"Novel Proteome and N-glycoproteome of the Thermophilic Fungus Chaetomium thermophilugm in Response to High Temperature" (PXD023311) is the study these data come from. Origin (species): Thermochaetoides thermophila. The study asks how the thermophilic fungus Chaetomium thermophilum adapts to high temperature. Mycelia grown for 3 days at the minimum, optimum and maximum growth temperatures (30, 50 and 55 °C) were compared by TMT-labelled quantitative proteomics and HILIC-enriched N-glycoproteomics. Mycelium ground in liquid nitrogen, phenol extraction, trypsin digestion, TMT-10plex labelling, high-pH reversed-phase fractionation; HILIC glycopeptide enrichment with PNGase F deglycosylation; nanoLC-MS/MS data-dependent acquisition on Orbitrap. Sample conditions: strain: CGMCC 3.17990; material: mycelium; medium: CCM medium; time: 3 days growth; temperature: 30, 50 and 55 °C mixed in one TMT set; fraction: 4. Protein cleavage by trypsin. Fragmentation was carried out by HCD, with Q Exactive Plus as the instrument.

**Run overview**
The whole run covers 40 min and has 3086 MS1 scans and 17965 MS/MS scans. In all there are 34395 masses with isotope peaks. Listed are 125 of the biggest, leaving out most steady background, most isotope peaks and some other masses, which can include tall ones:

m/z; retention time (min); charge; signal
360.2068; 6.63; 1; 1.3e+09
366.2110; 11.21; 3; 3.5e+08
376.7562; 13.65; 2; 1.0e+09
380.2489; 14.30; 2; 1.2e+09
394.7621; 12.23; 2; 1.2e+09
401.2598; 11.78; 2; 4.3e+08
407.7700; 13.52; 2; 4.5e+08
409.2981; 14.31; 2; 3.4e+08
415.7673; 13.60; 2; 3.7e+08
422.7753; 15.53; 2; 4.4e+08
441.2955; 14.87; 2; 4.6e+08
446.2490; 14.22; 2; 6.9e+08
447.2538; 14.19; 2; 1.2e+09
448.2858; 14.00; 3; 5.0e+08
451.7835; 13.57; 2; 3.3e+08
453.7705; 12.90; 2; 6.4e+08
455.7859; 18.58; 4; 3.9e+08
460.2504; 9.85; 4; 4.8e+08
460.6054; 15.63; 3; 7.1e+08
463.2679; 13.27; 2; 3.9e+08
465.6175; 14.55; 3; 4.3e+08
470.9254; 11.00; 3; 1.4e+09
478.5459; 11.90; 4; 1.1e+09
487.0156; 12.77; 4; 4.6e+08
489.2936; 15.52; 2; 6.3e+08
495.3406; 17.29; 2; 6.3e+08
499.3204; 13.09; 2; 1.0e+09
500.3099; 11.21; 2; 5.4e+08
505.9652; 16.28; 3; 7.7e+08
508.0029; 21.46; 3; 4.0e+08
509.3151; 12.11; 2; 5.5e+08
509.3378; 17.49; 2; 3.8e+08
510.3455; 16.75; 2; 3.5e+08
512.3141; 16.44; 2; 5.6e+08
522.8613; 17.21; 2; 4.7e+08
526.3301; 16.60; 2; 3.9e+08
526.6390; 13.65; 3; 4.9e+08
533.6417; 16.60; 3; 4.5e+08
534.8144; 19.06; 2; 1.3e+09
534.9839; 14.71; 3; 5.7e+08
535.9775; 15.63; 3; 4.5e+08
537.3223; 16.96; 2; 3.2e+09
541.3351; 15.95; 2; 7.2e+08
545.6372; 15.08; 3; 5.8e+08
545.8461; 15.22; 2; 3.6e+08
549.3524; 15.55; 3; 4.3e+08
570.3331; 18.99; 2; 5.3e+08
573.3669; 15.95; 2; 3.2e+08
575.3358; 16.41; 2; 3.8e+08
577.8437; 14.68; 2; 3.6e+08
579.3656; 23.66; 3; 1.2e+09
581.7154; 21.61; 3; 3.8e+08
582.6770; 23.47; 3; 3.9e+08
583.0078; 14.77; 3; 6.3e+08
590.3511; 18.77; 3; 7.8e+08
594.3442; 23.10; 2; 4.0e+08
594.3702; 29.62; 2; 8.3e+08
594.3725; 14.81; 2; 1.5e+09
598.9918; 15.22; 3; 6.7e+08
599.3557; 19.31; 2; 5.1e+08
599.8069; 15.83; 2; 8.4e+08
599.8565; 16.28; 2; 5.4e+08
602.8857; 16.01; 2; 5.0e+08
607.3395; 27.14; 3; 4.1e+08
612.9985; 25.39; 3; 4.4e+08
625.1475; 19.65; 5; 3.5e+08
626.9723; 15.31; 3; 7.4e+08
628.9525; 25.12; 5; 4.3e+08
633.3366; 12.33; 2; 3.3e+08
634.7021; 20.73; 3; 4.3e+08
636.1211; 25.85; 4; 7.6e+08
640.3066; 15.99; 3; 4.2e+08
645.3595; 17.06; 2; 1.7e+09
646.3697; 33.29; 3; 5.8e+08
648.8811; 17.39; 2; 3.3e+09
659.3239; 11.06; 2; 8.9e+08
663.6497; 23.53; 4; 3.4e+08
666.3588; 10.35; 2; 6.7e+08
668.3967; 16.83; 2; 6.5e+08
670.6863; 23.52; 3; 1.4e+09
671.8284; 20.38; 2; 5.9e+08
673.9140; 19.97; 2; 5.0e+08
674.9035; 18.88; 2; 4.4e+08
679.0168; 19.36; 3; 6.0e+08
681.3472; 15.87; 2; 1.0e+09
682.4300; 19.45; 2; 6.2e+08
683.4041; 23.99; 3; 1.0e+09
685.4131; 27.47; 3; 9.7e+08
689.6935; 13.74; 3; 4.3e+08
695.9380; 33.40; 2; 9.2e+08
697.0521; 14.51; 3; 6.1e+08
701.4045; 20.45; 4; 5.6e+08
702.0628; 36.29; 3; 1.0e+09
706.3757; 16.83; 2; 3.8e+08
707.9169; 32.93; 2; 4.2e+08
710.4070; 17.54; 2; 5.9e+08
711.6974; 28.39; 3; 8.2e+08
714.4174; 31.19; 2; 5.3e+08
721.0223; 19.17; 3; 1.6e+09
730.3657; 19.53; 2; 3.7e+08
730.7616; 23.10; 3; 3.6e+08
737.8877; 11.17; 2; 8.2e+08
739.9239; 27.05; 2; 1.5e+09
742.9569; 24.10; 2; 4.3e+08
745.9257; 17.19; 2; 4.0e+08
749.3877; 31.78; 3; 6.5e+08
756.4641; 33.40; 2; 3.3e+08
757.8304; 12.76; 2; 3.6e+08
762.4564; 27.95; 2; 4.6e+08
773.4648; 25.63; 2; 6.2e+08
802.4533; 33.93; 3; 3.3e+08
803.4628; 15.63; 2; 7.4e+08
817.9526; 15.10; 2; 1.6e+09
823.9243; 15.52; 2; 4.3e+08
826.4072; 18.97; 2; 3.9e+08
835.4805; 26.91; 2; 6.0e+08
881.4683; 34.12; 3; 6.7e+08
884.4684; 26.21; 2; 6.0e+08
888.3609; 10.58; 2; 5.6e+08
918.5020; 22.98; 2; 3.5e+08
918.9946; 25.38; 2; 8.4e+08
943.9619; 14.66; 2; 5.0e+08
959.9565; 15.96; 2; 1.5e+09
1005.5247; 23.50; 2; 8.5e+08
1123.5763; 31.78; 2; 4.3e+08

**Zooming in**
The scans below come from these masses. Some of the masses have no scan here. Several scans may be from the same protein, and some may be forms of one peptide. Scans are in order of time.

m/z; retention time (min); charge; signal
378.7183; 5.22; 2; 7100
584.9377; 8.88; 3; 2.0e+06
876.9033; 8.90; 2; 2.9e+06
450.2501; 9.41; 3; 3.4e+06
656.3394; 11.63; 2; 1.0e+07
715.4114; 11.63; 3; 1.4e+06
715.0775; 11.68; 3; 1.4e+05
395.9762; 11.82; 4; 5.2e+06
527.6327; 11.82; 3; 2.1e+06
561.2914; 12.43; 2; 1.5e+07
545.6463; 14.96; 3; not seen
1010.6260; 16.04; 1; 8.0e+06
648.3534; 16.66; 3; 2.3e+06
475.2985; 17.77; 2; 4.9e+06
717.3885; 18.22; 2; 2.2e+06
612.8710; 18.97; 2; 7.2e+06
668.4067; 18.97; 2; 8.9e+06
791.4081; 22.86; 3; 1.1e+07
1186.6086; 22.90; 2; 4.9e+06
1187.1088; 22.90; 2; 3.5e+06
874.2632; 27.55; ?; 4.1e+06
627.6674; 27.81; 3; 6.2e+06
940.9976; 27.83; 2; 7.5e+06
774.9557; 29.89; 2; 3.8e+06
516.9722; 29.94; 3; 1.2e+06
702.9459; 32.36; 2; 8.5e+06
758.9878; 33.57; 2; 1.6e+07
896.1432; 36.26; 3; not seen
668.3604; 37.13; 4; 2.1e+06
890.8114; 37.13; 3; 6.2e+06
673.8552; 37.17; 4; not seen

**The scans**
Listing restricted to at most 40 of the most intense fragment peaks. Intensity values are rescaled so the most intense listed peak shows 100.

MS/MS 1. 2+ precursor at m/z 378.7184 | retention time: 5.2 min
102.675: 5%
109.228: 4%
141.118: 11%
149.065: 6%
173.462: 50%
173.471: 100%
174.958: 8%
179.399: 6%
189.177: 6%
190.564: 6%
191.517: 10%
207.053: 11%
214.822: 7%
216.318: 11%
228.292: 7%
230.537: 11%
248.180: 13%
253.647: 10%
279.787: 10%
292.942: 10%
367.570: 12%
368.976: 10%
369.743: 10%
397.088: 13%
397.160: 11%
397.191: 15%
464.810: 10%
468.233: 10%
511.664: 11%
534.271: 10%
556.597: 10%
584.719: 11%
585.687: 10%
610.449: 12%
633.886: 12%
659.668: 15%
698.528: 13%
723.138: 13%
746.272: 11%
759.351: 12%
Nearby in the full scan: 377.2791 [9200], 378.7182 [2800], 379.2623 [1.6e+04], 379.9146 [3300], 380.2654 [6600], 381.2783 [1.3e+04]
Best match: unidentified

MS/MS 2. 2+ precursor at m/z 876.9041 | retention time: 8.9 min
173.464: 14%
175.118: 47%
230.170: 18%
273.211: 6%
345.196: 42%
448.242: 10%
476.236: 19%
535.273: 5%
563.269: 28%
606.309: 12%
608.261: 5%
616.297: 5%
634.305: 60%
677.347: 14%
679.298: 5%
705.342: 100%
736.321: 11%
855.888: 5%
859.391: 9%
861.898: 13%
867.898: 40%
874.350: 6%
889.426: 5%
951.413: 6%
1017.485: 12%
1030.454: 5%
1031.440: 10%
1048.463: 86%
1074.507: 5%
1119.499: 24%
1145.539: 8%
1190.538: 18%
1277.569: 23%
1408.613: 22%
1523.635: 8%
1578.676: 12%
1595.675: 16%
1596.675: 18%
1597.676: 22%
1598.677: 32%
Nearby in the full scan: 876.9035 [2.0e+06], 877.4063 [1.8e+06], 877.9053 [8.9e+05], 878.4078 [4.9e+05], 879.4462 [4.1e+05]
Best match: [TMT6plex]-DMSAAPSQGASGSSDR 99%
Protein: C3H1-type domain-containing protein (CTHT_0009160, G0S088, Chaetomium thermophilum)
What each peak is: {"705.342": "b5", "1048.463": "y11", "634.305": "b4", "175.118": "y1", "345.196": "b1", "867.898": "prec-18^2", "563.269": "b3", "1119.499": "y12", "1277.569": "y14", "1408.613": "y15", "476.236": "b2", "1190.538": "y13", "230.170": "intact tag", "677.347": "a5", "606.309": "a4", "1017.485": "b8", "1578.676": "b15", "736.321": "y8", "1031.440": "y11-17", "448.242": "a2", "1145.539": "b10", "951.413": "y10", "616.297": "b4-18", "889.426": "b7", "535.273": "a3", "679.298": "y7", "1074.507": "b9", "1030.454": "y11-18", "608.261": "y6"}

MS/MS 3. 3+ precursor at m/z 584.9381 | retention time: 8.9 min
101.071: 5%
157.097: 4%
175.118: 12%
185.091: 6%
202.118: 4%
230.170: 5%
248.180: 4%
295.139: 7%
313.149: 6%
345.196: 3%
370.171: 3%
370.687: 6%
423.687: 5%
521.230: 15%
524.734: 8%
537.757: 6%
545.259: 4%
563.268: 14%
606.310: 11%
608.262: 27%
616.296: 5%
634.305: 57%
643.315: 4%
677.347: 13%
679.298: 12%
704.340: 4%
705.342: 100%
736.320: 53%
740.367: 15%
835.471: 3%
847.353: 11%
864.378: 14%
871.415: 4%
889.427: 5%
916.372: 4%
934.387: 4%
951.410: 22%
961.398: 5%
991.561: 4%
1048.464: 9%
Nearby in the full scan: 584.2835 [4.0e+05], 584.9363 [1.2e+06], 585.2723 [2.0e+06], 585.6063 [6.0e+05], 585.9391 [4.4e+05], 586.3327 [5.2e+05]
Same neutral mass as scan 2, at another charge and at about the same time. The peaks in common include that scan's b5, b7, y1, y6, y7, y8, y10 and y11.
Best match: [TMT6plex]-DMSAAPSQGASGSSDR 99%
Protein: C3H1-type domain-containing protein (CTHT_0009160, G0S088, Chaetomium thermophilum)
What each peak is: {"705.342": "b5", "634.305": "b4", "736.320": "y8", "608.262": "y6", "951.410": "y10", "521.230": "y5", "864.378": "y9", "563.268": "b3", "677.347": "a5", "679.298": "y7", "175.118": "y1", "847.353": "y9-17", "606.310": "a4", "1048.464": "y11", "524.734": "y11^2", "295.139": "internal PSQ-18", "313.149": "internal PSQ", "185.091": "internal PS", "889.427": "b7", "101.071": "Imm-Q", "230.170": "intact tag", "616.296": "b4-18", "423.687": "y9-18^2", "545.259": "b3-18", "157.097": "internal PS-28", "871.415": "b7-18", "934.387": "y10-17", "370.171": "internal PSQG", "345.196": "b1"}

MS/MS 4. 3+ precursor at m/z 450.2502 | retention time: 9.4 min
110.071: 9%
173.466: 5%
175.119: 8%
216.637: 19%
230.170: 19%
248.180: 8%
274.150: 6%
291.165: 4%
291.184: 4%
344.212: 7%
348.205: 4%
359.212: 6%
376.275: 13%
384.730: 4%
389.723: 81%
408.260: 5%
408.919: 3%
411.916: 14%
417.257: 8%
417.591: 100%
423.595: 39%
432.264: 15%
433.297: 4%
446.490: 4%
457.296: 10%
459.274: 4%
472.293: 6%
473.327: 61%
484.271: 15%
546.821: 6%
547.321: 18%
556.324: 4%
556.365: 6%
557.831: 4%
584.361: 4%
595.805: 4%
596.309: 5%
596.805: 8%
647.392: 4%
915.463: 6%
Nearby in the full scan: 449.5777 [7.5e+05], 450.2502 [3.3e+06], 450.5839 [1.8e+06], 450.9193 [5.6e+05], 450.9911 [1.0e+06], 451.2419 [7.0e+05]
Best match: [TMT6plex]-NIVEDDTRR isolated at M+2 60%; alternatively something else 40%
Protein: ubiquitinyl hydrolase 1 (CTHT_0016620, G0S2B2, Chaetomium thermophilum), if the peptide is right
What each peak is: {"216.637": "y3^2", "230.170": "intact tag", "432.264": "y3", "457.296": "b2", "175.119": "y1", "344.212": "b1", "274.150": "y4^2", "915.463": "b6", "556.365": "b3"}

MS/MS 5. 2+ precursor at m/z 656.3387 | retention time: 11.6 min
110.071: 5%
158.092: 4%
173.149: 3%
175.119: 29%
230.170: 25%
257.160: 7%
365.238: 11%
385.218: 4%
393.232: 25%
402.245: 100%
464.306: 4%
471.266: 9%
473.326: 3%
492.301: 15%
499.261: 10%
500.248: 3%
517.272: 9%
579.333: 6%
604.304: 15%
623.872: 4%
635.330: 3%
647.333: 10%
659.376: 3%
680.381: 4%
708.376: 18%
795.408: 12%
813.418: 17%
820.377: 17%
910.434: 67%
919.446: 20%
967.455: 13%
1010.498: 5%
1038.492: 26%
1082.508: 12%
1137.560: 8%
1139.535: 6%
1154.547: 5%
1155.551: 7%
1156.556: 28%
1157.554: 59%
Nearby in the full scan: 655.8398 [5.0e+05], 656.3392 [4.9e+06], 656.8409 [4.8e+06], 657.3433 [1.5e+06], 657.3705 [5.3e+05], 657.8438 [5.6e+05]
Best match: [TMT6plex]-YVSESN[Deamidated]GAVR 99%
Protein: von Willebrand domain-containing protein (CTHT_0003900, G0RZR5, Chaetomium thermophilum)
What each peak is: {"402.245": "y4", "910.434": "b6", "175.119": "y1", "1038.492": "b8", "230.170": "intact tag", "393.232": "b1", "919.446": "y9", "708.376": "b4", "820.377": "y8", "492.301": "b2", "604.304": "y6", "967.455": "b7", "795.408": "b5", "365.238": "a1", "647.333": "prec-18^2", "517.272": "y5", "1137.560": "b9", "257.160": "y2-17", "579.333": "b3", "1010.498": "a8", "158.092": "y1-17", "385.218": "y4-17", "464.306": "a2", "680.381": "a4", "500.248": "y5-17"}

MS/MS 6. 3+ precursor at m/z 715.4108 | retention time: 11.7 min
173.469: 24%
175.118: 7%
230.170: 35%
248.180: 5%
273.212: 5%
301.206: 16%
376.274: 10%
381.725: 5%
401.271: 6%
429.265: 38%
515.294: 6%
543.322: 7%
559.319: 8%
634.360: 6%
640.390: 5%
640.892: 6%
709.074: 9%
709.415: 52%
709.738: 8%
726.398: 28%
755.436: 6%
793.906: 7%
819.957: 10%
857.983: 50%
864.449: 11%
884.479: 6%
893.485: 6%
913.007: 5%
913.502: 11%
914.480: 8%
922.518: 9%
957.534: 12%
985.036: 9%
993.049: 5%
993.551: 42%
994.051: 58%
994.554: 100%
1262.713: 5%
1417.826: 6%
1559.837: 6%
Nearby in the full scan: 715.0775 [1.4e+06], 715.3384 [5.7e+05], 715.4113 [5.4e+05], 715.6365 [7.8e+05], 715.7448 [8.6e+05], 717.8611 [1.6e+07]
Best match: [TMT6plex]-AQPAEPVK[TMT6plex]TEEEK[TMT6plex] isolated at M+1 99%
Protein: Nucleolar complex protein 14 (CTHT_0053180, G0SDW0, Chaetomium thermophilum)
What each peak is: {"709.415": "y8^2", "857.983": "y11^2", "429.265": "b2", "230.170": "intact tag", "726.398": "b5", "301.206": "b1", "864.449": "y5", "913.502": "y12-17^2", "376.274": "y1", "819.957": "b11^2", "922.518": "b7", "709.074": "prec-18^3", "401.271": "a2", "634.360": "y3", "1417.826": "y8", "884.479": "b12^2", "755.436": "b10^2", "640.892": "b8^2 isotope", "640.390": "b8^2", "273.212": "a1", "913.007": "y12-18^2"}

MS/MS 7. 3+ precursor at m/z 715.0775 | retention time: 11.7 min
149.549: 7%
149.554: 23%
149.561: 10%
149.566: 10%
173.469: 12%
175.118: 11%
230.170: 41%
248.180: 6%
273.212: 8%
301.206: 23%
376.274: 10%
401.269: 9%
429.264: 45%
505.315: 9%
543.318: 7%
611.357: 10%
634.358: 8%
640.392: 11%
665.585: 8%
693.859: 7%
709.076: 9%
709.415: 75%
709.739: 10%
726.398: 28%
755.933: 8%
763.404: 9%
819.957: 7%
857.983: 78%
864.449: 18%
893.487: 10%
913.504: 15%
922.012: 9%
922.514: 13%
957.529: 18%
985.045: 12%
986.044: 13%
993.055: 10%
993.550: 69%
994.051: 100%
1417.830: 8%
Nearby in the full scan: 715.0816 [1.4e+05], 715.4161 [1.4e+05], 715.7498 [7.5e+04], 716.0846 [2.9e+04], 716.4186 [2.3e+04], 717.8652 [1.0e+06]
Best match: [TMT6plex]-AQPAEPVK[TMT6plex]TEEEK[TMT6plex] 99%
Protein: Nucleolar complex protein 14 (CTHT_0053180, G0SDW0, Chaetomium thermophilum)
What each peak is: {"857.983": "y11^2", "709.415": "y8^2", "429.264": "b2", "230.170": "intact tag", "726.398": "b5", "301.206": "b1", "864.449": "y5", "913.504": "y12-17^2", "922.514": "b7", "640.392": "b8^2", "376.274": "y1", "611.357": "y6^2", "709.076": "prec-18^3", "505.315": "y2", "401.269": "a2", "922.012": "y12^2", "763.404": "y4", "273.212": "a1", "634.358": "y3", "1417.830": "y8", "819.957": "b11^2"}

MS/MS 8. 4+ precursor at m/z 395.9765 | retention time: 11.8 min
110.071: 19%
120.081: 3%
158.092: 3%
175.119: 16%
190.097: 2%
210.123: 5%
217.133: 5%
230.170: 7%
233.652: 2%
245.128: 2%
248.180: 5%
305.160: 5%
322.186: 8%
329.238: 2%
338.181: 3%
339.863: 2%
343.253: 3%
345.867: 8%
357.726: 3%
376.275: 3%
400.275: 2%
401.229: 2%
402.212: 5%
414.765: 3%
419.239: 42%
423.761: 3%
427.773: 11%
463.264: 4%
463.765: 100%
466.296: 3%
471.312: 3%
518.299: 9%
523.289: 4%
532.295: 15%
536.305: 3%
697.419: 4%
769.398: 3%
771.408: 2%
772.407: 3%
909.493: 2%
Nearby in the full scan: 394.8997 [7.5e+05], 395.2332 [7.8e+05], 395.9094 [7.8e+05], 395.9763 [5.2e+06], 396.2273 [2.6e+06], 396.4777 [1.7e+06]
Best match: [TMT6plex]-IQSRPDHVPFR 99%
Protein: Uncharacterized protein (CTHT_0063550, G0SEF4, Chaetomium thermophilum)
What each peak is: {"463.765": "b6^2", "419.239": "y3", "110.071": "Imm-H", "175.119": "y1", "532.295": "b7^2", "322.186": "y2", "230.170": "intact tag", "217.133": "internal PF-28", "305.160": "y2-17", "402.212": "y3-17", "210.123": "y3^2", "523.289": "b7-18^2", "697.419": "b4-17", "357.726": "b4^2", "120.081": "Imm-F", "158.092": "y1-17", "471.312": "b2", "343.253": "b1", "245.128": "internal PF", "401.229": "y3-18", "909.493": "b6-17"}

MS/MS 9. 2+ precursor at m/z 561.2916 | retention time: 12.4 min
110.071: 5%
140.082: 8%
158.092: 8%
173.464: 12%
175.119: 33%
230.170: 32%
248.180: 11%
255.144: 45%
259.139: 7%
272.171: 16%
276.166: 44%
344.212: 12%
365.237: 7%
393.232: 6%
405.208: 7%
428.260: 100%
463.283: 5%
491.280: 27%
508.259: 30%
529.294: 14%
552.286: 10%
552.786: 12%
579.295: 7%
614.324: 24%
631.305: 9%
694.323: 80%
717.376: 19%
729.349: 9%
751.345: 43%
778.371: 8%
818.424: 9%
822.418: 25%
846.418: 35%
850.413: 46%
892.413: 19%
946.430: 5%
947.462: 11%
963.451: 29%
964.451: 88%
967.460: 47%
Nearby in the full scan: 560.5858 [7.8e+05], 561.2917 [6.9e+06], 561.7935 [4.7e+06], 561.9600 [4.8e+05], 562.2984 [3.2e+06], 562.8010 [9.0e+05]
Best match: [TMT6plex]-YDADGVPR 99%
Protein: GB1/RHD3-type G domain-containing protein (SEY1, G0RYQ1, Chaetomium thermophilum)
What each peak is: {"428.260": "y4", "694.323": "b4", "850.413": "b6", "255.144": "y2-17", "751.345": "b5", "175.119": "y1", "230.170": "intact tag", "508.259": "b2", "822.418": "a6", "614.324": "y6", "272.171": "y2", "552.786": "prec-18^2 isotope", "947.462": "b7", "552.286": "prec-18^2", "729.349": "y7", "158.092": "y1-17", "365.237": "a1", "579.295": "b3", "393.232": "b1"}

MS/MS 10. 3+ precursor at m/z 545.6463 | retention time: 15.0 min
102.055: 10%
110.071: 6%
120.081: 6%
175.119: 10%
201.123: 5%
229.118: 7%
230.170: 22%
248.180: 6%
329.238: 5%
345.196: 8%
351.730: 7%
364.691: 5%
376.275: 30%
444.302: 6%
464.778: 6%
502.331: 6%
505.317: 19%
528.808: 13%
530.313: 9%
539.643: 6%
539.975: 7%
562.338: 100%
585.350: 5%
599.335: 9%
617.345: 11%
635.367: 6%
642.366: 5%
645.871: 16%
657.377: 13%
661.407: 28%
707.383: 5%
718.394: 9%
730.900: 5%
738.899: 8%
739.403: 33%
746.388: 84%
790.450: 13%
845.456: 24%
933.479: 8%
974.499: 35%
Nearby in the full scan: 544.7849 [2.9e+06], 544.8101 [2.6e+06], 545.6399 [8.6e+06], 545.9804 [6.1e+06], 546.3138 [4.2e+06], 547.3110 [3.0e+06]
Best match: [TMT6plex]-DK[TMT6plex]PEQISGFR 99%
Protein: Uncharacterized protein (CTHT_0067220, G0SGQ8, Chaetomium thermophilum)
What each peak is: {"230.170": "intact tag", "645.871": "y9^2", "528.808": "b5^2", "657.377": "b8^2", "175.119": "y1", "102.055": "Imm-E", "345.196": "b1", "933.479": "y8", "351.730": "b2^2", "539.975": "prec-17^3", "464.778": "b4^2", "539.643": "prec-18^3", "120.081": "Imm-F", "585.350": "b6^2", "707.383": "y6"}
Probable co-eluting peptide: [TMT6plex]-VGGSSEVEVGEK[TMT6plex] (3+, m/z 545.64): y1 376.275, y2 505.317, b4 530.313, y3 562.338, b5 617.345, y4 661.407, b6 746.388, y5 790.450, b7 845.456, b8 974.499

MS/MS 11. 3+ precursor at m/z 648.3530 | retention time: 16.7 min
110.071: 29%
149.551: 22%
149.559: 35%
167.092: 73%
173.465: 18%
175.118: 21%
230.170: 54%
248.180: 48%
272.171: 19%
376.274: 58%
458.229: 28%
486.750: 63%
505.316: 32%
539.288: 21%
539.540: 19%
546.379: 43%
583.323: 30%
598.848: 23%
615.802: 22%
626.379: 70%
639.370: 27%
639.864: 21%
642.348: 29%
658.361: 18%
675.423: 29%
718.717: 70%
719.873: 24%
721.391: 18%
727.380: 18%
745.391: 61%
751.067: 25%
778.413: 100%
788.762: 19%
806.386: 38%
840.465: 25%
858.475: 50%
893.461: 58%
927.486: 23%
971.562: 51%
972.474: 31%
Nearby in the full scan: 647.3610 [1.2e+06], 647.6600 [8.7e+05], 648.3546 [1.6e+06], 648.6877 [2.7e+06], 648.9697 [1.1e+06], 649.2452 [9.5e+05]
Best match: [TMT6plex]-EEAVSIIH[Carbamidomethyl]GTDEK[TMT6plex] 90%
Protein: Phospho-2-dehydro-3-deoxyheptonate aldolase (CTHT_0059500, G0SES1, Chaetomium thermophilum)
What each peak is: {"778.413": "y5", "486.750": "y6^2", "745.391": "b5", "376.274": "y1", "230.170": "intact tag", "971.562": "b7", "858.475": "b6", "505.316": "y2", "583.323": "b8^2", "642.348": "prec-18^3", "110.071": "Imm-H", "840.465": "b6-18", "719.873": "b11^2", "658.361": "b4", "727.380": "b5-18", "721.391": "y4"}

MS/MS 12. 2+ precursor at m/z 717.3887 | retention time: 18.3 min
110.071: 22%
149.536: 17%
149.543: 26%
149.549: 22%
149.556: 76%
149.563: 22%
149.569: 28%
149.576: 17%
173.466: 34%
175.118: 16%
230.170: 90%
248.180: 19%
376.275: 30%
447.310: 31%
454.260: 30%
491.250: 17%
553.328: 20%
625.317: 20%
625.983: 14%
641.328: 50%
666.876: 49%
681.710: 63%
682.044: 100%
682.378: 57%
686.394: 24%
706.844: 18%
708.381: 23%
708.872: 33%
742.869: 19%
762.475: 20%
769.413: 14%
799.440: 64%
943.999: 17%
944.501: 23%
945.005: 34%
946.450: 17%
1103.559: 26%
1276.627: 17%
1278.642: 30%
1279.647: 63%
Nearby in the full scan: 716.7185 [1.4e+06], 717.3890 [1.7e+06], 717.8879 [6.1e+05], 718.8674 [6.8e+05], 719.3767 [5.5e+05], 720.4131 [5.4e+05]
Best match: [TMT6plex]-TANANMNLLSR 65%; alternatively something else 35%
Protein: von Willebrand domain-containing protein (CTHT_0003900, G0RZR5, Chaetomium thermophilum), if the peptide is right
What each peak is: {"230.170": "intact tag", "708.872": "prec-17^2", "1103.559": "y10", "708.381": "prec-18^2", "946.450": "b7", "175.118": "y1"}

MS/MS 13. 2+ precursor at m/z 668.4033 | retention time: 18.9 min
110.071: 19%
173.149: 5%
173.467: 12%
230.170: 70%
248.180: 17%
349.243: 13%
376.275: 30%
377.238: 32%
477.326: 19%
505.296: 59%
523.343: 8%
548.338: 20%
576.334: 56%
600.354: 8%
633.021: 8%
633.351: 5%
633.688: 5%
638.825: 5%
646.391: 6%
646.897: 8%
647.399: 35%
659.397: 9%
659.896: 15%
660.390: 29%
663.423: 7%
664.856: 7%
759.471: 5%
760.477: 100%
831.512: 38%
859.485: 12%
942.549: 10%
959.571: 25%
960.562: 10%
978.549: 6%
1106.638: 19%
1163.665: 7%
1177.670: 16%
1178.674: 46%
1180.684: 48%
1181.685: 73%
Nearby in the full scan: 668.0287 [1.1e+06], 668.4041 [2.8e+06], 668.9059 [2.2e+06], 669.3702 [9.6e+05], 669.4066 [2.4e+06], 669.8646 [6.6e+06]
Best match: [TMT6plex]-FQAPSVTK[TMT6plex] 99%
Protein: PhoD-like phosphatase metallophosphatase domain-containing protein (CTHT_0061160, G0SF85, Chaetomium thermophilum)
What each peak is: {"760.477": "y5", "230.170": "intact tag", "505.296": "b2", "576.334": "b3", "831.512": "y6", "377.238": "b1", "376.275": "y1", "959.571": "y7", "548.338": "a3", "477.326": "y2", "659.896": "prec-17^2", "349.243": "a1", "859.485": "b6", "942.549": "y7-17", "659.397": "prec-18^2", "663.423": "y4", "646.391": "y4-17"}

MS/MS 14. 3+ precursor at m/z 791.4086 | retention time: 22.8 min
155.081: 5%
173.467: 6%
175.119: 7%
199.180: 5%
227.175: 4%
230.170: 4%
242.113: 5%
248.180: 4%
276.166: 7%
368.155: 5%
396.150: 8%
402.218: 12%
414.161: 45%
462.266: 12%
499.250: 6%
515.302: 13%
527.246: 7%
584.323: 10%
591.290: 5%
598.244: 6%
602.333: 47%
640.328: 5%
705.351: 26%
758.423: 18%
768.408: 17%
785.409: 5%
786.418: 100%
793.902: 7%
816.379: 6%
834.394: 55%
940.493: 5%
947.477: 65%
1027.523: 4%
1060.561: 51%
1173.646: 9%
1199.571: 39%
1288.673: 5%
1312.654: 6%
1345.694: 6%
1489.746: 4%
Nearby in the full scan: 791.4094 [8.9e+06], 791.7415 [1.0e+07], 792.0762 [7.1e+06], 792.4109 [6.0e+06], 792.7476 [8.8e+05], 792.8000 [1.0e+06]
Best match: [TMT6plex]-GDISPSPGSGDILIENESVTR 99%
Protein: ABC transporter domain-containing protein (CTHT_0043490, G0S8U8, Chaetomium thermophilum)
What each peak is: {"786.418": "b6", "947.477": "y8", "834.394": "y7", "1060.561": "y9", "602.333": "b4", "414.161": "internal PGSGD", "1199.571": "b11", "705.351": "y6", "758.423": "a6", "768.408": "b6-18", "515.302": "b3", "462.266": "y4", "402.218": "b2", "584.323": "b4-18", "1173.646": "y10", "527.246": "internal PGSGDI", "175.119": "y1", "276.166": "y2", "793.902": "y15^2", "1312.654": "b12", "1345.694": "y12", "816.379": "y7-18", "242.113": "internal SPG", "785.409": "prec-18^3", "940.493": "b8", "199.180": "internal IL-28", "155.081": "internal PG", "1288.673": "y11", "230.170": "intact tag", "1489.746": "y14", "1027.523": "b9", "227.175": "internal IL"}

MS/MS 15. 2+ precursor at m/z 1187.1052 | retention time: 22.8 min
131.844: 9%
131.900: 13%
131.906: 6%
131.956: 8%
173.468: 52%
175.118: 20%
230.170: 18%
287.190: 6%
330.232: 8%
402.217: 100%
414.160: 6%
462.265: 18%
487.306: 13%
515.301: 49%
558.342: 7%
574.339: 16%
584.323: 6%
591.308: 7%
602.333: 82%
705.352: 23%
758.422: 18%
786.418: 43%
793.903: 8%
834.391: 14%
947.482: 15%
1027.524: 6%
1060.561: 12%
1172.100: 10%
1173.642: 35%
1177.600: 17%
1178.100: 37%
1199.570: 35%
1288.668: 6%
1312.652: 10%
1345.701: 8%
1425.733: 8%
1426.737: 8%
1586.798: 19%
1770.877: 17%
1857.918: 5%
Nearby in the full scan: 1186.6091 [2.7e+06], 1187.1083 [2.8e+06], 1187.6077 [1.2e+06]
Best match: [TMT6plex]-GDISPSPGSGDILIENESVTR isolated at M+1 99%
Protein: ABC transporter domain-containing protein (CTHT_0043490, G0S8U8, Chaetomium thermophilum)
What each peak is: {"402.217": "b2", "602.333": "b4", "515.301": "b3", "786.418": "b6", "1178.100": "prec-17^2", "1199.570": "b11", "1173.642": "y10", "705.352": "y6", "175.118": "y1", "1586.798": "y15", "230.170": "intact tag", "758.422": "a6", "462.265": "y4", "1177.600": "prec-18^2", "1770.877": "y17", "574.339": "a4", "947.482": "y8", "834.391": "y7", "487.306": "a3", "1060.561": "y9", "1312.652": "b12", "1426.737": "b13 isotope", "1425.733": "b13", "1345.701": "y12", "793.903": "y15^2", "591.308": "y5", "1027.524": "b9", "414.160": "internal PGSGD", "584.323": "b4-18", "287.190": "b1", "1288.668": "y11", "1857.918": "y18"}

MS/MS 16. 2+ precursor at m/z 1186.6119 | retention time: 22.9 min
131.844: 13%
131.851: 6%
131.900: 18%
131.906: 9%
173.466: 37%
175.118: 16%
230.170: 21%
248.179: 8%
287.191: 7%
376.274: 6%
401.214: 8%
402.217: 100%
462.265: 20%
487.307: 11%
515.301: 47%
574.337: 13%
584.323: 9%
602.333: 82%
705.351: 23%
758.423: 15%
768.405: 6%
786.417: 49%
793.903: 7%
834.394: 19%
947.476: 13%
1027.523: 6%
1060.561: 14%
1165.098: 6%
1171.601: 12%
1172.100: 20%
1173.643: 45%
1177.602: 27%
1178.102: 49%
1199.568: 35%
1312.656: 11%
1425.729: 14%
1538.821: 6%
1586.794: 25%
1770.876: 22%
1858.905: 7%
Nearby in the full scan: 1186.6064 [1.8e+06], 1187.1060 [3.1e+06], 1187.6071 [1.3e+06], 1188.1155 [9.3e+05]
Same neutral mass as scan 14, at another charge and at about the same time. The peaks in common include scan 14's y1, y4, y6, y7, y8, y9, y10 and y15^2.
Best match: [TMT6plex]-GDISPSPGSGDILIENESVTR 99%
Protein: ABC transporter domain-containing protein (CTHT_0043490, G0S8U8, Chaetomium thermophilum)
What each peak is: {"402.217": "b2", "602.333": "b4", "786.417": "b6", "1178.102": "prec-17^2", "515.301": "b3", "1173.643": "y10", "1199.568": "b11", "1177.602": "prec-18^2", "1586.794": "y15", "705.351": "y6", "1770.876": "y17", "230.170": "intact tag", "462.265": "y4", "834.394": "y7", "175.118": "y1", "758.423": "a6", "1425.729": "b13", "1060.561": "y9", "574.337": "a4", "947.476": "y8", "487.307": "a3", "1312.656": "b12", "584.323": "b4-18", "793.903": "y15^2", "287.191": "b1", "768.405": "b6-18", "1027.523": "b9", "1538.821": "b14"}

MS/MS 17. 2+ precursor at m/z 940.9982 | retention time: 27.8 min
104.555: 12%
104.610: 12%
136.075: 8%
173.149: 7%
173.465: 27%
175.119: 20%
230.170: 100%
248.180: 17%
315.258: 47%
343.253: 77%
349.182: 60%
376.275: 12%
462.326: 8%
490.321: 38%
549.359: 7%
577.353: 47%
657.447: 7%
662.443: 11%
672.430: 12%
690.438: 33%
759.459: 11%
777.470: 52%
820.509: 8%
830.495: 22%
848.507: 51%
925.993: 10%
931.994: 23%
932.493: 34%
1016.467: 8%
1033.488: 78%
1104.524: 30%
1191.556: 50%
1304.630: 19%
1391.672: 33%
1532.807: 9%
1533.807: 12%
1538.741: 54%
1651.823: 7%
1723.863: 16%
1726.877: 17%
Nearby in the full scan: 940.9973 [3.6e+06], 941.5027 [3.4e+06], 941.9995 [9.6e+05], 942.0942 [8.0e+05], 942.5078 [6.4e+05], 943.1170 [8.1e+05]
Best match: [TMT6plex]-IFSLSAPSSLANDSSR 99%
Protein: ABC transporter domain-containing protein (CTHT_0043490, G0S8U8, Chaetomium thermophilum)
What each peak is: {"230.170": "intact tag", "1033.488": "y10", "343.253": "b1", "349.182": "y3", "1538.741": "y15", "777.470": "b5", "848.507": "b6", "1191.556": "y12", "577.353": "b3", "315.258": "a1", "490.321": "b2", "932.493": "prec-18^2 isotope", "1391.672": "y14", "690.438": "b4", "1104.524": "y11", "931.994": "prec-18^2", "830.495": "b6-18", "175.119": "y1", "1304.630": "y13", "1533.807": "b13 isotope", "672.430": "b4-18", "759.459": "b5-18", "662.443": "a4", "1532.807": "b13", "820.509": "a6", "462.326": "a2", "1016.467": "y10-17", "549.359": "a3"}

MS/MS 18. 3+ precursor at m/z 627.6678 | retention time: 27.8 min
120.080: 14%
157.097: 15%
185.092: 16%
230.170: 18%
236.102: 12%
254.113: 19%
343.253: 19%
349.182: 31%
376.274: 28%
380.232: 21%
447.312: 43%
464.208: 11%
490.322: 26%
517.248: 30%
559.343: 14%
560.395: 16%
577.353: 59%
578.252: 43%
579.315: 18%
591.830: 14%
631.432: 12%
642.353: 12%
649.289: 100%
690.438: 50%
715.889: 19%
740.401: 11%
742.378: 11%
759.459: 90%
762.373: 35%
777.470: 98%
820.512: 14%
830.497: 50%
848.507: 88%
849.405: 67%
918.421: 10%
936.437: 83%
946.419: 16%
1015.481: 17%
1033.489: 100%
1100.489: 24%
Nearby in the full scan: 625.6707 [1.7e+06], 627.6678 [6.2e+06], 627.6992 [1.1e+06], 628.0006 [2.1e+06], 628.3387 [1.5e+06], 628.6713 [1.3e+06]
The same neutral mass as scan 17, in a different charge state and at about the same time. Recurring here: that scan's b1, b2, b3, b4, b5, b6, y3 and y10.
Best match: [TMT6plex]-IFSLSAPSSLANDSSR 99%
Protein: ABC transporter domain-containing protein (CTHT_0043490, G0S8U8, Chaetomium thermophilum)
What each peak is: {"649.289": "y6", "1033.489": "y10", "777.470": "b5", "759.459": "b5-18", "848.507": "b6", "936.437": "y9", "849.405": "y8", "577.353": "b3", "830.497": "b6-18", "690.438": "b4", "578.252": "y5", "762.373": "y7", "349.182": "y3", "517.248": "y10^2", "490.322": "b2", "343.253": "b1", "230.170": "intact tag", "1015.481": "y10-18", "185.092": "internal PS", "157.097": "internal PS-28", "120.080": "Imm-F", "820.512": "a6", "559.343": "b3-18", "464.208": "y4", "918.421": "y9-18"}

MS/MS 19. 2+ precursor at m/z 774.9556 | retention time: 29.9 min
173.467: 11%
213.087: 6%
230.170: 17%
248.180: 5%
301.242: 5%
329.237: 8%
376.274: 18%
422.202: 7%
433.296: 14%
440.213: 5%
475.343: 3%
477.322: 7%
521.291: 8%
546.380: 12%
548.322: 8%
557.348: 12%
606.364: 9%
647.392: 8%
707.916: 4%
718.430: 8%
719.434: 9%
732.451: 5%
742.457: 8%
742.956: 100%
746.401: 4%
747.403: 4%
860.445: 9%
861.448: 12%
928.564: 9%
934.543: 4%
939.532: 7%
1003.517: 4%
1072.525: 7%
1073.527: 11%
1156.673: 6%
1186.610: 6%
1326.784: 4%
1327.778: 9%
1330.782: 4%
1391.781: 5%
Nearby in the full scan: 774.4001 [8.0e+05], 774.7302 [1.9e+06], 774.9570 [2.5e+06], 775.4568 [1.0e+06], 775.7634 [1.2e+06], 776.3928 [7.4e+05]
Best match: [TMT6plex]-VLDM[Oxidation]LADAVK[TMT6plex] 99%
Protein: Phospho-2-dehydro-3-deoxyheptonate aldolase (CTHT_0059500, G0SES1, Chaetomium thermophilum)
What each peak is: {"742.956": "prec-64^2", "376.274": "y1", "230.170": "intact tag", "557.348": "b3", "546.380": "y3", "928.564": "y7-64", "329.237": "b1", "939.532": "b7-64", "1156.673": "y9-64", "301.242": "a1", "475.343": "y2"}

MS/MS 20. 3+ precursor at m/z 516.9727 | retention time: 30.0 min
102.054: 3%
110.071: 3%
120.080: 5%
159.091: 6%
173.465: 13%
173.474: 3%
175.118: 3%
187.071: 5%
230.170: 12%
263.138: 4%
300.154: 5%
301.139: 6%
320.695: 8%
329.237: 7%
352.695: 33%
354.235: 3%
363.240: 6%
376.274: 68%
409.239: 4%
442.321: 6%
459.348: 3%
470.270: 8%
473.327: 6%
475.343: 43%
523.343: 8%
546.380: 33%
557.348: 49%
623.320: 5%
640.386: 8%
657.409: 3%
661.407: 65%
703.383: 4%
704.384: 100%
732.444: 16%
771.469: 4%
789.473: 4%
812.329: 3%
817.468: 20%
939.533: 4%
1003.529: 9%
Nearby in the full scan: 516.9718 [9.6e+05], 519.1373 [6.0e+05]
Same neutral mass as scan 19, in a different charge state and at about the same time. The peaks in common include scan 19's b1, b3, y1, y2 and y3.
Best match: [TMT6plex]-VLDM[Oxidation]LADAVK[TMT6plex] 99%
Protein: Phospho-2-dehydro-3-deoxyheptonate aldolase (CTHT_0059500, G0SES1, Chaetomium thermophilum)
What each peak is: {"704.384": "b4", "376.274": "y1", "661.407": "y4", "557.348": "b3", "475.343": "y2", "546.380": "y3", "817.468": "b5", "732.444": "y5", "230.170": "intact tag", "1003.529": "b7", "640.386": "b4-64", "329.237": "b1", "442.321": "b2", "300.154": "internal LAD", "187.071": "internal AD", "939.533": "b7-64", "789.473": "a5"}

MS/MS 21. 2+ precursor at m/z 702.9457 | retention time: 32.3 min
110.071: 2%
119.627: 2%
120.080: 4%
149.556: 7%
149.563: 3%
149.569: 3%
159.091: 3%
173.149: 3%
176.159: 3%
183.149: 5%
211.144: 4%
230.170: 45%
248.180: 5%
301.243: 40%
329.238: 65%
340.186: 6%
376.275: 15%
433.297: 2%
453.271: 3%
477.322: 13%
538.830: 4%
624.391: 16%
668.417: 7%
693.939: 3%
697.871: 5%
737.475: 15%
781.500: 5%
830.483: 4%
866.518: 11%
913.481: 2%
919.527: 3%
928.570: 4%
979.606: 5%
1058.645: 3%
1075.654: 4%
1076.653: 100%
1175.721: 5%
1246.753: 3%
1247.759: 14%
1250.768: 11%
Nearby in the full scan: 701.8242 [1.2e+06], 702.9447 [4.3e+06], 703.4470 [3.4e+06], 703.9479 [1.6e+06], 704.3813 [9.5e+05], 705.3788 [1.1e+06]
Best match: [TMT6plex]-VPLELFTK[TMT6plex] 99%
Protein: Uncharacterized protein (CTHT_0067220, G0SGQ8, Chaetomium thermophilum)
What each peak is: {"1076.653": "y7", "329.238": "b1", "230.170": "intact tag", "301.243": "a1", "624.391": "y3", "376.275": "y1", "737.475": "y4", "477.322": "y2", "866.518": "y5", "668.417": "b4", "340.186": "internal PLE", "979.606": "y6", "183.149": "internal PL-28", "781.500": "b5", "538.830": "y7^2", "120.080": "Imm-F", "928.570": "b6", "211.144": "internal PL", "453.271": "internal PLEL", "1058.645": "y7-18", "693.939": "prec-18^2"}

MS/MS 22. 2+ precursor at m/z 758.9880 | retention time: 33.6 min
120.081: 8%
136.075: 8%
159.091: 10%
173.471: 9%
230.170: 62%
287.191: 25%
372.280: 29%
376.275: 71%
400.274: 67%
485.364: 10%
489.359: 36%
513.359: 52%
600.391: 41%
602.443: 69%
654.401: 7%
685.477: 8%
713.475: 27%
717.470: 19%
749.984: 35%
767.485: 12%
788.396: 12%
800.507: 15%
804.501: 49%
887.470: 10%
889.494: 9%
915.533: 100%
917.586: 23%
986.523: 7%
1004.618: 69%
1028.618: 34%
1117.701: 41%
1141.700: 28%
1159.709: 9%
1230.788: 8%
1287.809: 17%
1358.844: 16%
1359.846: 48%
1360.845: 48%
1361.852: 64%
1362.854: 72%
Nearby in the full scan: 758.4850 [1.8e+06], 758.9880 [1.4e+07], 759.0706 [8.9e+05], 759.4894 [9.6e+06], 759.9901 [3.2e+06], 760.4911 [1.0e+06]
Best match: [TMT6plex]-GIISLSDILK[TMT6plex] 99%
Protein: CBS domain-containing protein (CTHT_0028950, G0S7V5, Chaetomium thermophilum)
What each peak is: {"915.533": "b7", "376.275": "y1", "602.443": "y3", "1004.618": "y7", "400.274": "b2", "230.170": "intact tag", "513.359": "b3", "804.501": "y5", "600.391": "b4", "1117.701": "y8", "489.359": "y2", "749.984": "prec-18^2", "1028.618": "b8", "372.280": "a2", "1141.700": "b9", "713.475": "b5", "287.191": "b1", "917.586": "y6", "717.470": "y4", "800.507": "b6", "485.364": "a3", "685.477": "a5", "1230.788": "y9"}

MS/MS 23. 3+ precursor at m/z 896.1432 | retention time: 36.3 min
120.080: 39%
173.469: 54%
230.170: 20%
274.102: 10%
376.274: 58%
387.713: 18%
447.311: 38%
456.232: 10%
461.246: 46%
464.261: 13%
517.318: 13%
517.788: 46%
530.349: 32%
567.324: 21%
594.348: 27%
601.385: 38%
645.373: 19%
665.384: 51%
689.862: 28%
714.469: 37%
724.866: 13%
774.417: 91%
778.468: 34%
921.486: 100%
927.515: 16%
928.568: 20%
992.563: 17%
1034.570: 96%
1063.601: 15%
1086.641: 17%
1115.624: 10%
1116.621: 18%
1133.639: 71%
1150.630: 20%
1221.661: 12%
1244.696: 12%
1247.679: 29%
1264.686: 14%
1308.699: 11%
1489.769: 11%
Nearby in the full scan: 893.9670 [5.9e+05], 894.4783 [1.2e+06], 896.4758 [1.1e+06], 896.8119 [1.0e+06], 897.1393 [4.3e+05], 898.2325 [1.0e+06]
Best match: [TMT6plex]-STVQEFLVNMSASADVLAM[Oxidation]AK[TMT6plex] 99%
Protein: Cytochrome b-c1 complex subunit Rieske, mitochondrial (CTHT_0036520, G0S7E0, Chaetomium thermophilum)
What each peak is: {"921.486": "b6", "1034.570": "b7", "774.417": "b5", "1133.639": "b8", "376.274": "y1", "665.384": "y4", "120.080": "Imm-F", "601.385": "y4-64", "447.311": "y2", "714.469": "y5-64", "778.468": "y5", "530.349": "y3-64", "1247.679": "b9", "594.348": "y3", "928.568": "y7-64", "1150.630": "y9", "230.170": "intact tag", "645.373": "b4", "1116.621": "b8-17", "992.563": "y7", "1063.601": "y8", "517.318": "b3", "1221.661": "y10", "1244.696": "y11-64", "1308.699": "y11", "274.102": "internal SAD", "1115.624": "b8-18"}

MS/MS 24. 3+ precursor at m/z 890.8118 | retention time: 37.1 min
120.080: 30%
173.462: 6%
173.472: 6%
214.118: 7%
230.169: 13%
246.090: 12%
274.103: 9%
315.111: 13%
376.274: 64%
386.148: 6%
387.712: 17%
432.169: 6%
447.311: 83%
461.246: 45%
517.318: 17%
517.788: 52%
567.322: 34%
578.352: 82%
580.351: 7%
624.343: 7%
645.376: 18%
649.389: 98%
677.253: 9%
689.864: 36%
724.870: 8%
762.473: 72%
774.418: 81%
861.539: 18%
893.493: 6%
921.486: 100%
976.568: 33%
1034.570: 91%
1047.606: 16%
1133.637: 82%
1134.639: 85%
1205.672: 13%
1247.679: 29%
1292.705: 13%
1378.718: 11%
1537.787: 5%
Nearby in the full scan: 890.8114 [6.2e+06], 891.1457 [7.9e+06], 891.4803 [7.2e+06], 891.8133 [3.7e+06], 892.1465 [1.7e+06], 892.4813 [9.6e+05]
Against scan 23, the neutral mass is about 15.99 Da lighter. Recurring here: that scan's b4, b5, b6, b7, b8, b9, y1 and y2. Moved by the same mass: that scan's y3 to 578.352, y4 to 649.389, y5 to 762.473, y7 to 976.568, y8 to 1047.606.
Best match: [TMT6plex]-STVQEFLVNMSASADVLAMAK[TMT6plex] 99%
Protein: Cytochrome b-c1 complex subunit Rieske, mitochondrial (CTHT_0036520, G0S7E0, Chaetomium thermophilum)
What each peak is: {"921.486": "b6", "649.389": "y4", "1034.570": "b7", "1134.639": "y9", "447.311": "y2", "578.352": "y3", "1133.637": "b8", "774.418": "b5", "762.473": "y5", "376.274": "y1", "976.568": "y7", "120.080": "Imm-F", "1247.679": "b9", "645.376": "b4", "861.539": "y6", "517.318": "b3", "1047.606": "y8", "230.169": "intact tag", "1292.705": "y11", "1205.672": "y10", "246.090": "internal NM", "1378.718": "b10", "274.103": "internal SAD", "214.118": "internal VN", "893.493": "a6", "1537.787": "y13"}

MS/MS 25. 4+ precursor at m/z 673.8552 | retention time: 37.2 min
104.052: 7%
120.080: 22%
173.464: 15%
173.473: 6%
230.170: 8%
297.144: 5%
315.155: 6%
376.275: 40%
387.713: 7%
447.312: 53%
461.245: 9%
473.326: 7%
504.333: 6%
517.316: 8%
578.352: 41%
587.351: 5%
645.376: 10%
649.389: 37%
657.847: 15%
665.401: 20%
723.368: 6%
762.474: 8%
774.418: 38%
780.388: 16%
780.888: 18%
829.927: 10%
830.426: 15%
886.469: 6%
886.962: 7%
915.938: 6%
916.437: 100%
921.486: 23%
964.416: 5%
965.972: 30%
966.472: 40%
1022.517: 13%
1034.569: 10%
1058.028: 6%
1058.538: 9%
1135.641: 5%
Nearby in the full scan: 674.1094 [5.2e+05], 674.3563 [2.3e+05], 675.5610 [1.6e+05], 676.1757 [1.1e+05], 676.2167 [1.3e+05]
Against scan 24, this peptide measures about 21.98 Da heavier. Shared peaks include scan 24's b5, b6, b7, y1, y2, y3, y4 and y5.
Best match: [TMT6plex]-STVQEFLVNMSASADVLAMAK[TMT6plex] plus a sodium ion in place of a proton (+21.982 Da), site not determined 90%
Protein: Cytochrome b-c1 complex subunit Rieske, mitochondrial (CTHT_0036520, G0S7E0, Chaetomium thermophilum)
What each peak is: {"447.312": "y2", "578.352": "y3", "376.275": "y1", "774.418": "b5", "649.389": "y4", "921.486": "b6", "120.080": "Imm-F", "780.888": "y13^2 isotope", "780.388": "y13^2", "657.847": "y11^2", "830.426": "y14^2 isotope", "645.376": "b4", "1034.569": "b7", "829.927": "y14^2", "517.316": "b3", "230.170": "intact tag", "762.474": "y5", "104.052": "Imm-M", "723.368": "y12^2", "886.469": "y15^2"}

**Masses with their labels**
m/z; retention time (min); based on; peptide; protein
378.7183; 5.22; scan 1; unknown; -
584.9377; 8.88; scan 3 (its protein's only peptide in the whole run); [TMT6plex]-DMSAAPSQGASGSSDR; C3H1-type domain-containing protein (G0S088) (rests on one peptide)
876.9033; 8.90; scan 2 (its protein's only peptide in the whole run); [TMT6plex]-DMSAAPSQGASGSSDR; C3H1-type domain-containing protein (G0S088) (rests on one peptide)
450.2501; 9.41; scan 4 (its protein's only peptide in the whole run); [TMT6plex]-NIVEDDTRR isolated at M+2 (uncertain); ubiquitinyl hydrolase 1 (G0S2B2), if the peptide is right (rests on one peptide)
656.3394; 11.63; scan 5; [TMT6plex]-YVSESN[Deamidated]GAVR; von Willebrand domain-containing protein (G0RZR5)
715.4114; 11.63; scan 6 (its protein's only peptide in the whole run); [TMT6plex]-AQPAEPVK[TMT6plex]TEEEK[TMT6plex] isolated at M+1; Nucleolar complex protein 14 (G0SDW0) (rests on one peptide)
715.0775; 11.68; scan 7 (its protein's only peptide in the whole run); [TMT6plex]-AQPAEPVK[TMT6plex]TEEEK[TMT6plex]; Nucleolar complex protein 14 (G0SDW0) (rests on one peptide)
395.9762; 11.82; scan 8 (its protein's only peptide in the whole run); [TMT6plex]-IQSRPDHVPFR; Uncharacterized protein (G0SEF4) (rests on one peptide)
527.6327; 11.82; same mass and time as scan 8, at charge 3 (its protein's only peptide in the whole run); [TMT6plex]-IQSRPDHVPFR; Uncharacterized protein (G0SEF4) (rests on one peptide)
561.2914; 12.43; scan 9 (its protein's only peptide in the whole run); [TMT6plex]-YDADGVPR; SEY1 (rests on one peptide)
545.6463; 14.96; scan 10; [TMT6plex]-DK[TMT6plex]PEQISGFR; Uncharacterized protein (G0SGQ8)
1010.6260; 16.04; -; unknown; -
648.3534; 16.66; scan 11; [TMT6plex]-EEAVSIIH[Carbamidomethyl]GTDEK[TMT6plex]; Phospho-2-dehydro-3-deoxyheptonate aldolase (G0SES1)
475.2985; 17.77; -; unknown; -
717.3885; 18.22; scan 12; [TMT6plex]-TANANMNLLSR (uncertain); von Willebrand domain-containing protein (G0RZR5), if the peptide is right
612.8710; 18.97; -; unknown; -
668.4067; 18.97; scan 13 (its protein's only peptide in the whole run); [TMT6plex]-FQAPSVTK[TMT6plex]; PhoD-like phosphatase metallophosphatase domain-containing protein (G0SF85) (rests on one peptide)
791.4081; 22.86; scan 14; [TMT6plex]-GDISPSPGSGDILIENESVTR; ABC transporter domain-containing protein (G0S8U8)
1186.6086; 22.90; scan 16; [TMT6plex]-GDISPSPGSGDILIENESVTR; ABC transporter domain-containing protein (G0S8U8)
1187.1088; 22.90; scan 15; [TMT6plex]-GDISPSPGSGDILIENESVTR isolated at M+1; ABC transporter domain-containing protein (G0S8U8)
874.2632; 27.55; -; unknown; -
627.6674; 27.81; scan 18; [TMT6plex]-IFSLSAPSSLANDSSR; ABC transporter domain-containing protein (G0S8U8)
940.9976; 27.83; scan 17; [TMT6plex]-IFSLSAPSSLANDSSR; ABC transporter domain-containing protein (G0S8U8)
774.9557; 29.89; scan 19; [TMT6plex]-VLDM[Oxidation]LADAVK[TMT6plex]; Phospho-2-dehydro-3-deoxyheptonate aldolase (G0SES1)
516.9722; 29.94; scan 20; [TMT6plex]-VLDM[Oxidation]LADAVK[TMT6plex]; Phospho-2-dehydro-3-deoxyheptonate aldolase (G0SES1)
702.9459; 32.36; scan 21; [TMT6plex]-VPLELFTK[TMT6plex]; Uncharacterized protein (G0SGQ8)
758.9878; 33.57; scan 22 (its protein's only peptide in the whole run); [TMT6plex]-GIISLSDILK[TMT6plex]; CBS domain-containing protein (G0S7V5) (rests on one peptide)
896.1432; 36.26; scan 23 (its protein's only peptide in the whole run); [TMT6plex]-STVQEFLVNMSASADVLAM[Oxidation]AK[TMT6plex]; Cytochrome b-c1 complex subunit Rieske, mitochondrial (G0S7E0) (rests on one peptide)
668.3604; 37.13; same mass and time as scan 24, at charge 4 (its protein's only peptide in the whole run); [TMT6plex]-STVQEFLVNMSASADVLAMAK[TMT6plex]; Cytochrome b-c1 complex subunit Rieske, mitochondrial (G0S7E0) (rests on one peptide)
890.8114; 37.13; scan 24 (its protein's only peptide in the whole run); [TMT6plex]-STVQEFLVNMSASADVLAMAK[TMT6plex]; Cytochrome b-c1 complex subunit Rieske, mitochondrial (G0S7E0) (rests on one peptide)
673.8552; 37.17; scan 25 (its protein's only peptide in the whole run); [TMT6plex]-STVQEFLVNMSASADVLAMAK[TMT6plex] and a sodium ion in place of a proton (+21.982 Da), position not fixed by the fragments; Cytochrome b-c1 complex subunit Rieske, mitochondrial (G0S7E0) (rests on one peptide)

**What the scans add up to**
- Scans 10 and 21: 2 peptides of Uncharacterized protein (CTHT_0067220, G0SGQ8, Chaetomium thermophilum). These scans cover residues 98-105 and 359-368 of its 440 residues.
- Scans 11, 19 and 20: 2 peptides of Phospho-2-dehydro-3-deoxyheptonate aldolase (CTHT_0059500, G0SES1, Chaetomium thermophilum). These scans cover residues 53-65 and 354-363 of its 376 residues.
- Scans 14, 15, 16, 17 and 18: 2 peptides of ABC transporter domain-containing protein (CTHT_0043490, G0S8U8, Chaetomium thermophilum). These scans cover residues 1232-1247 and 1330-1350 of its 1631 residues.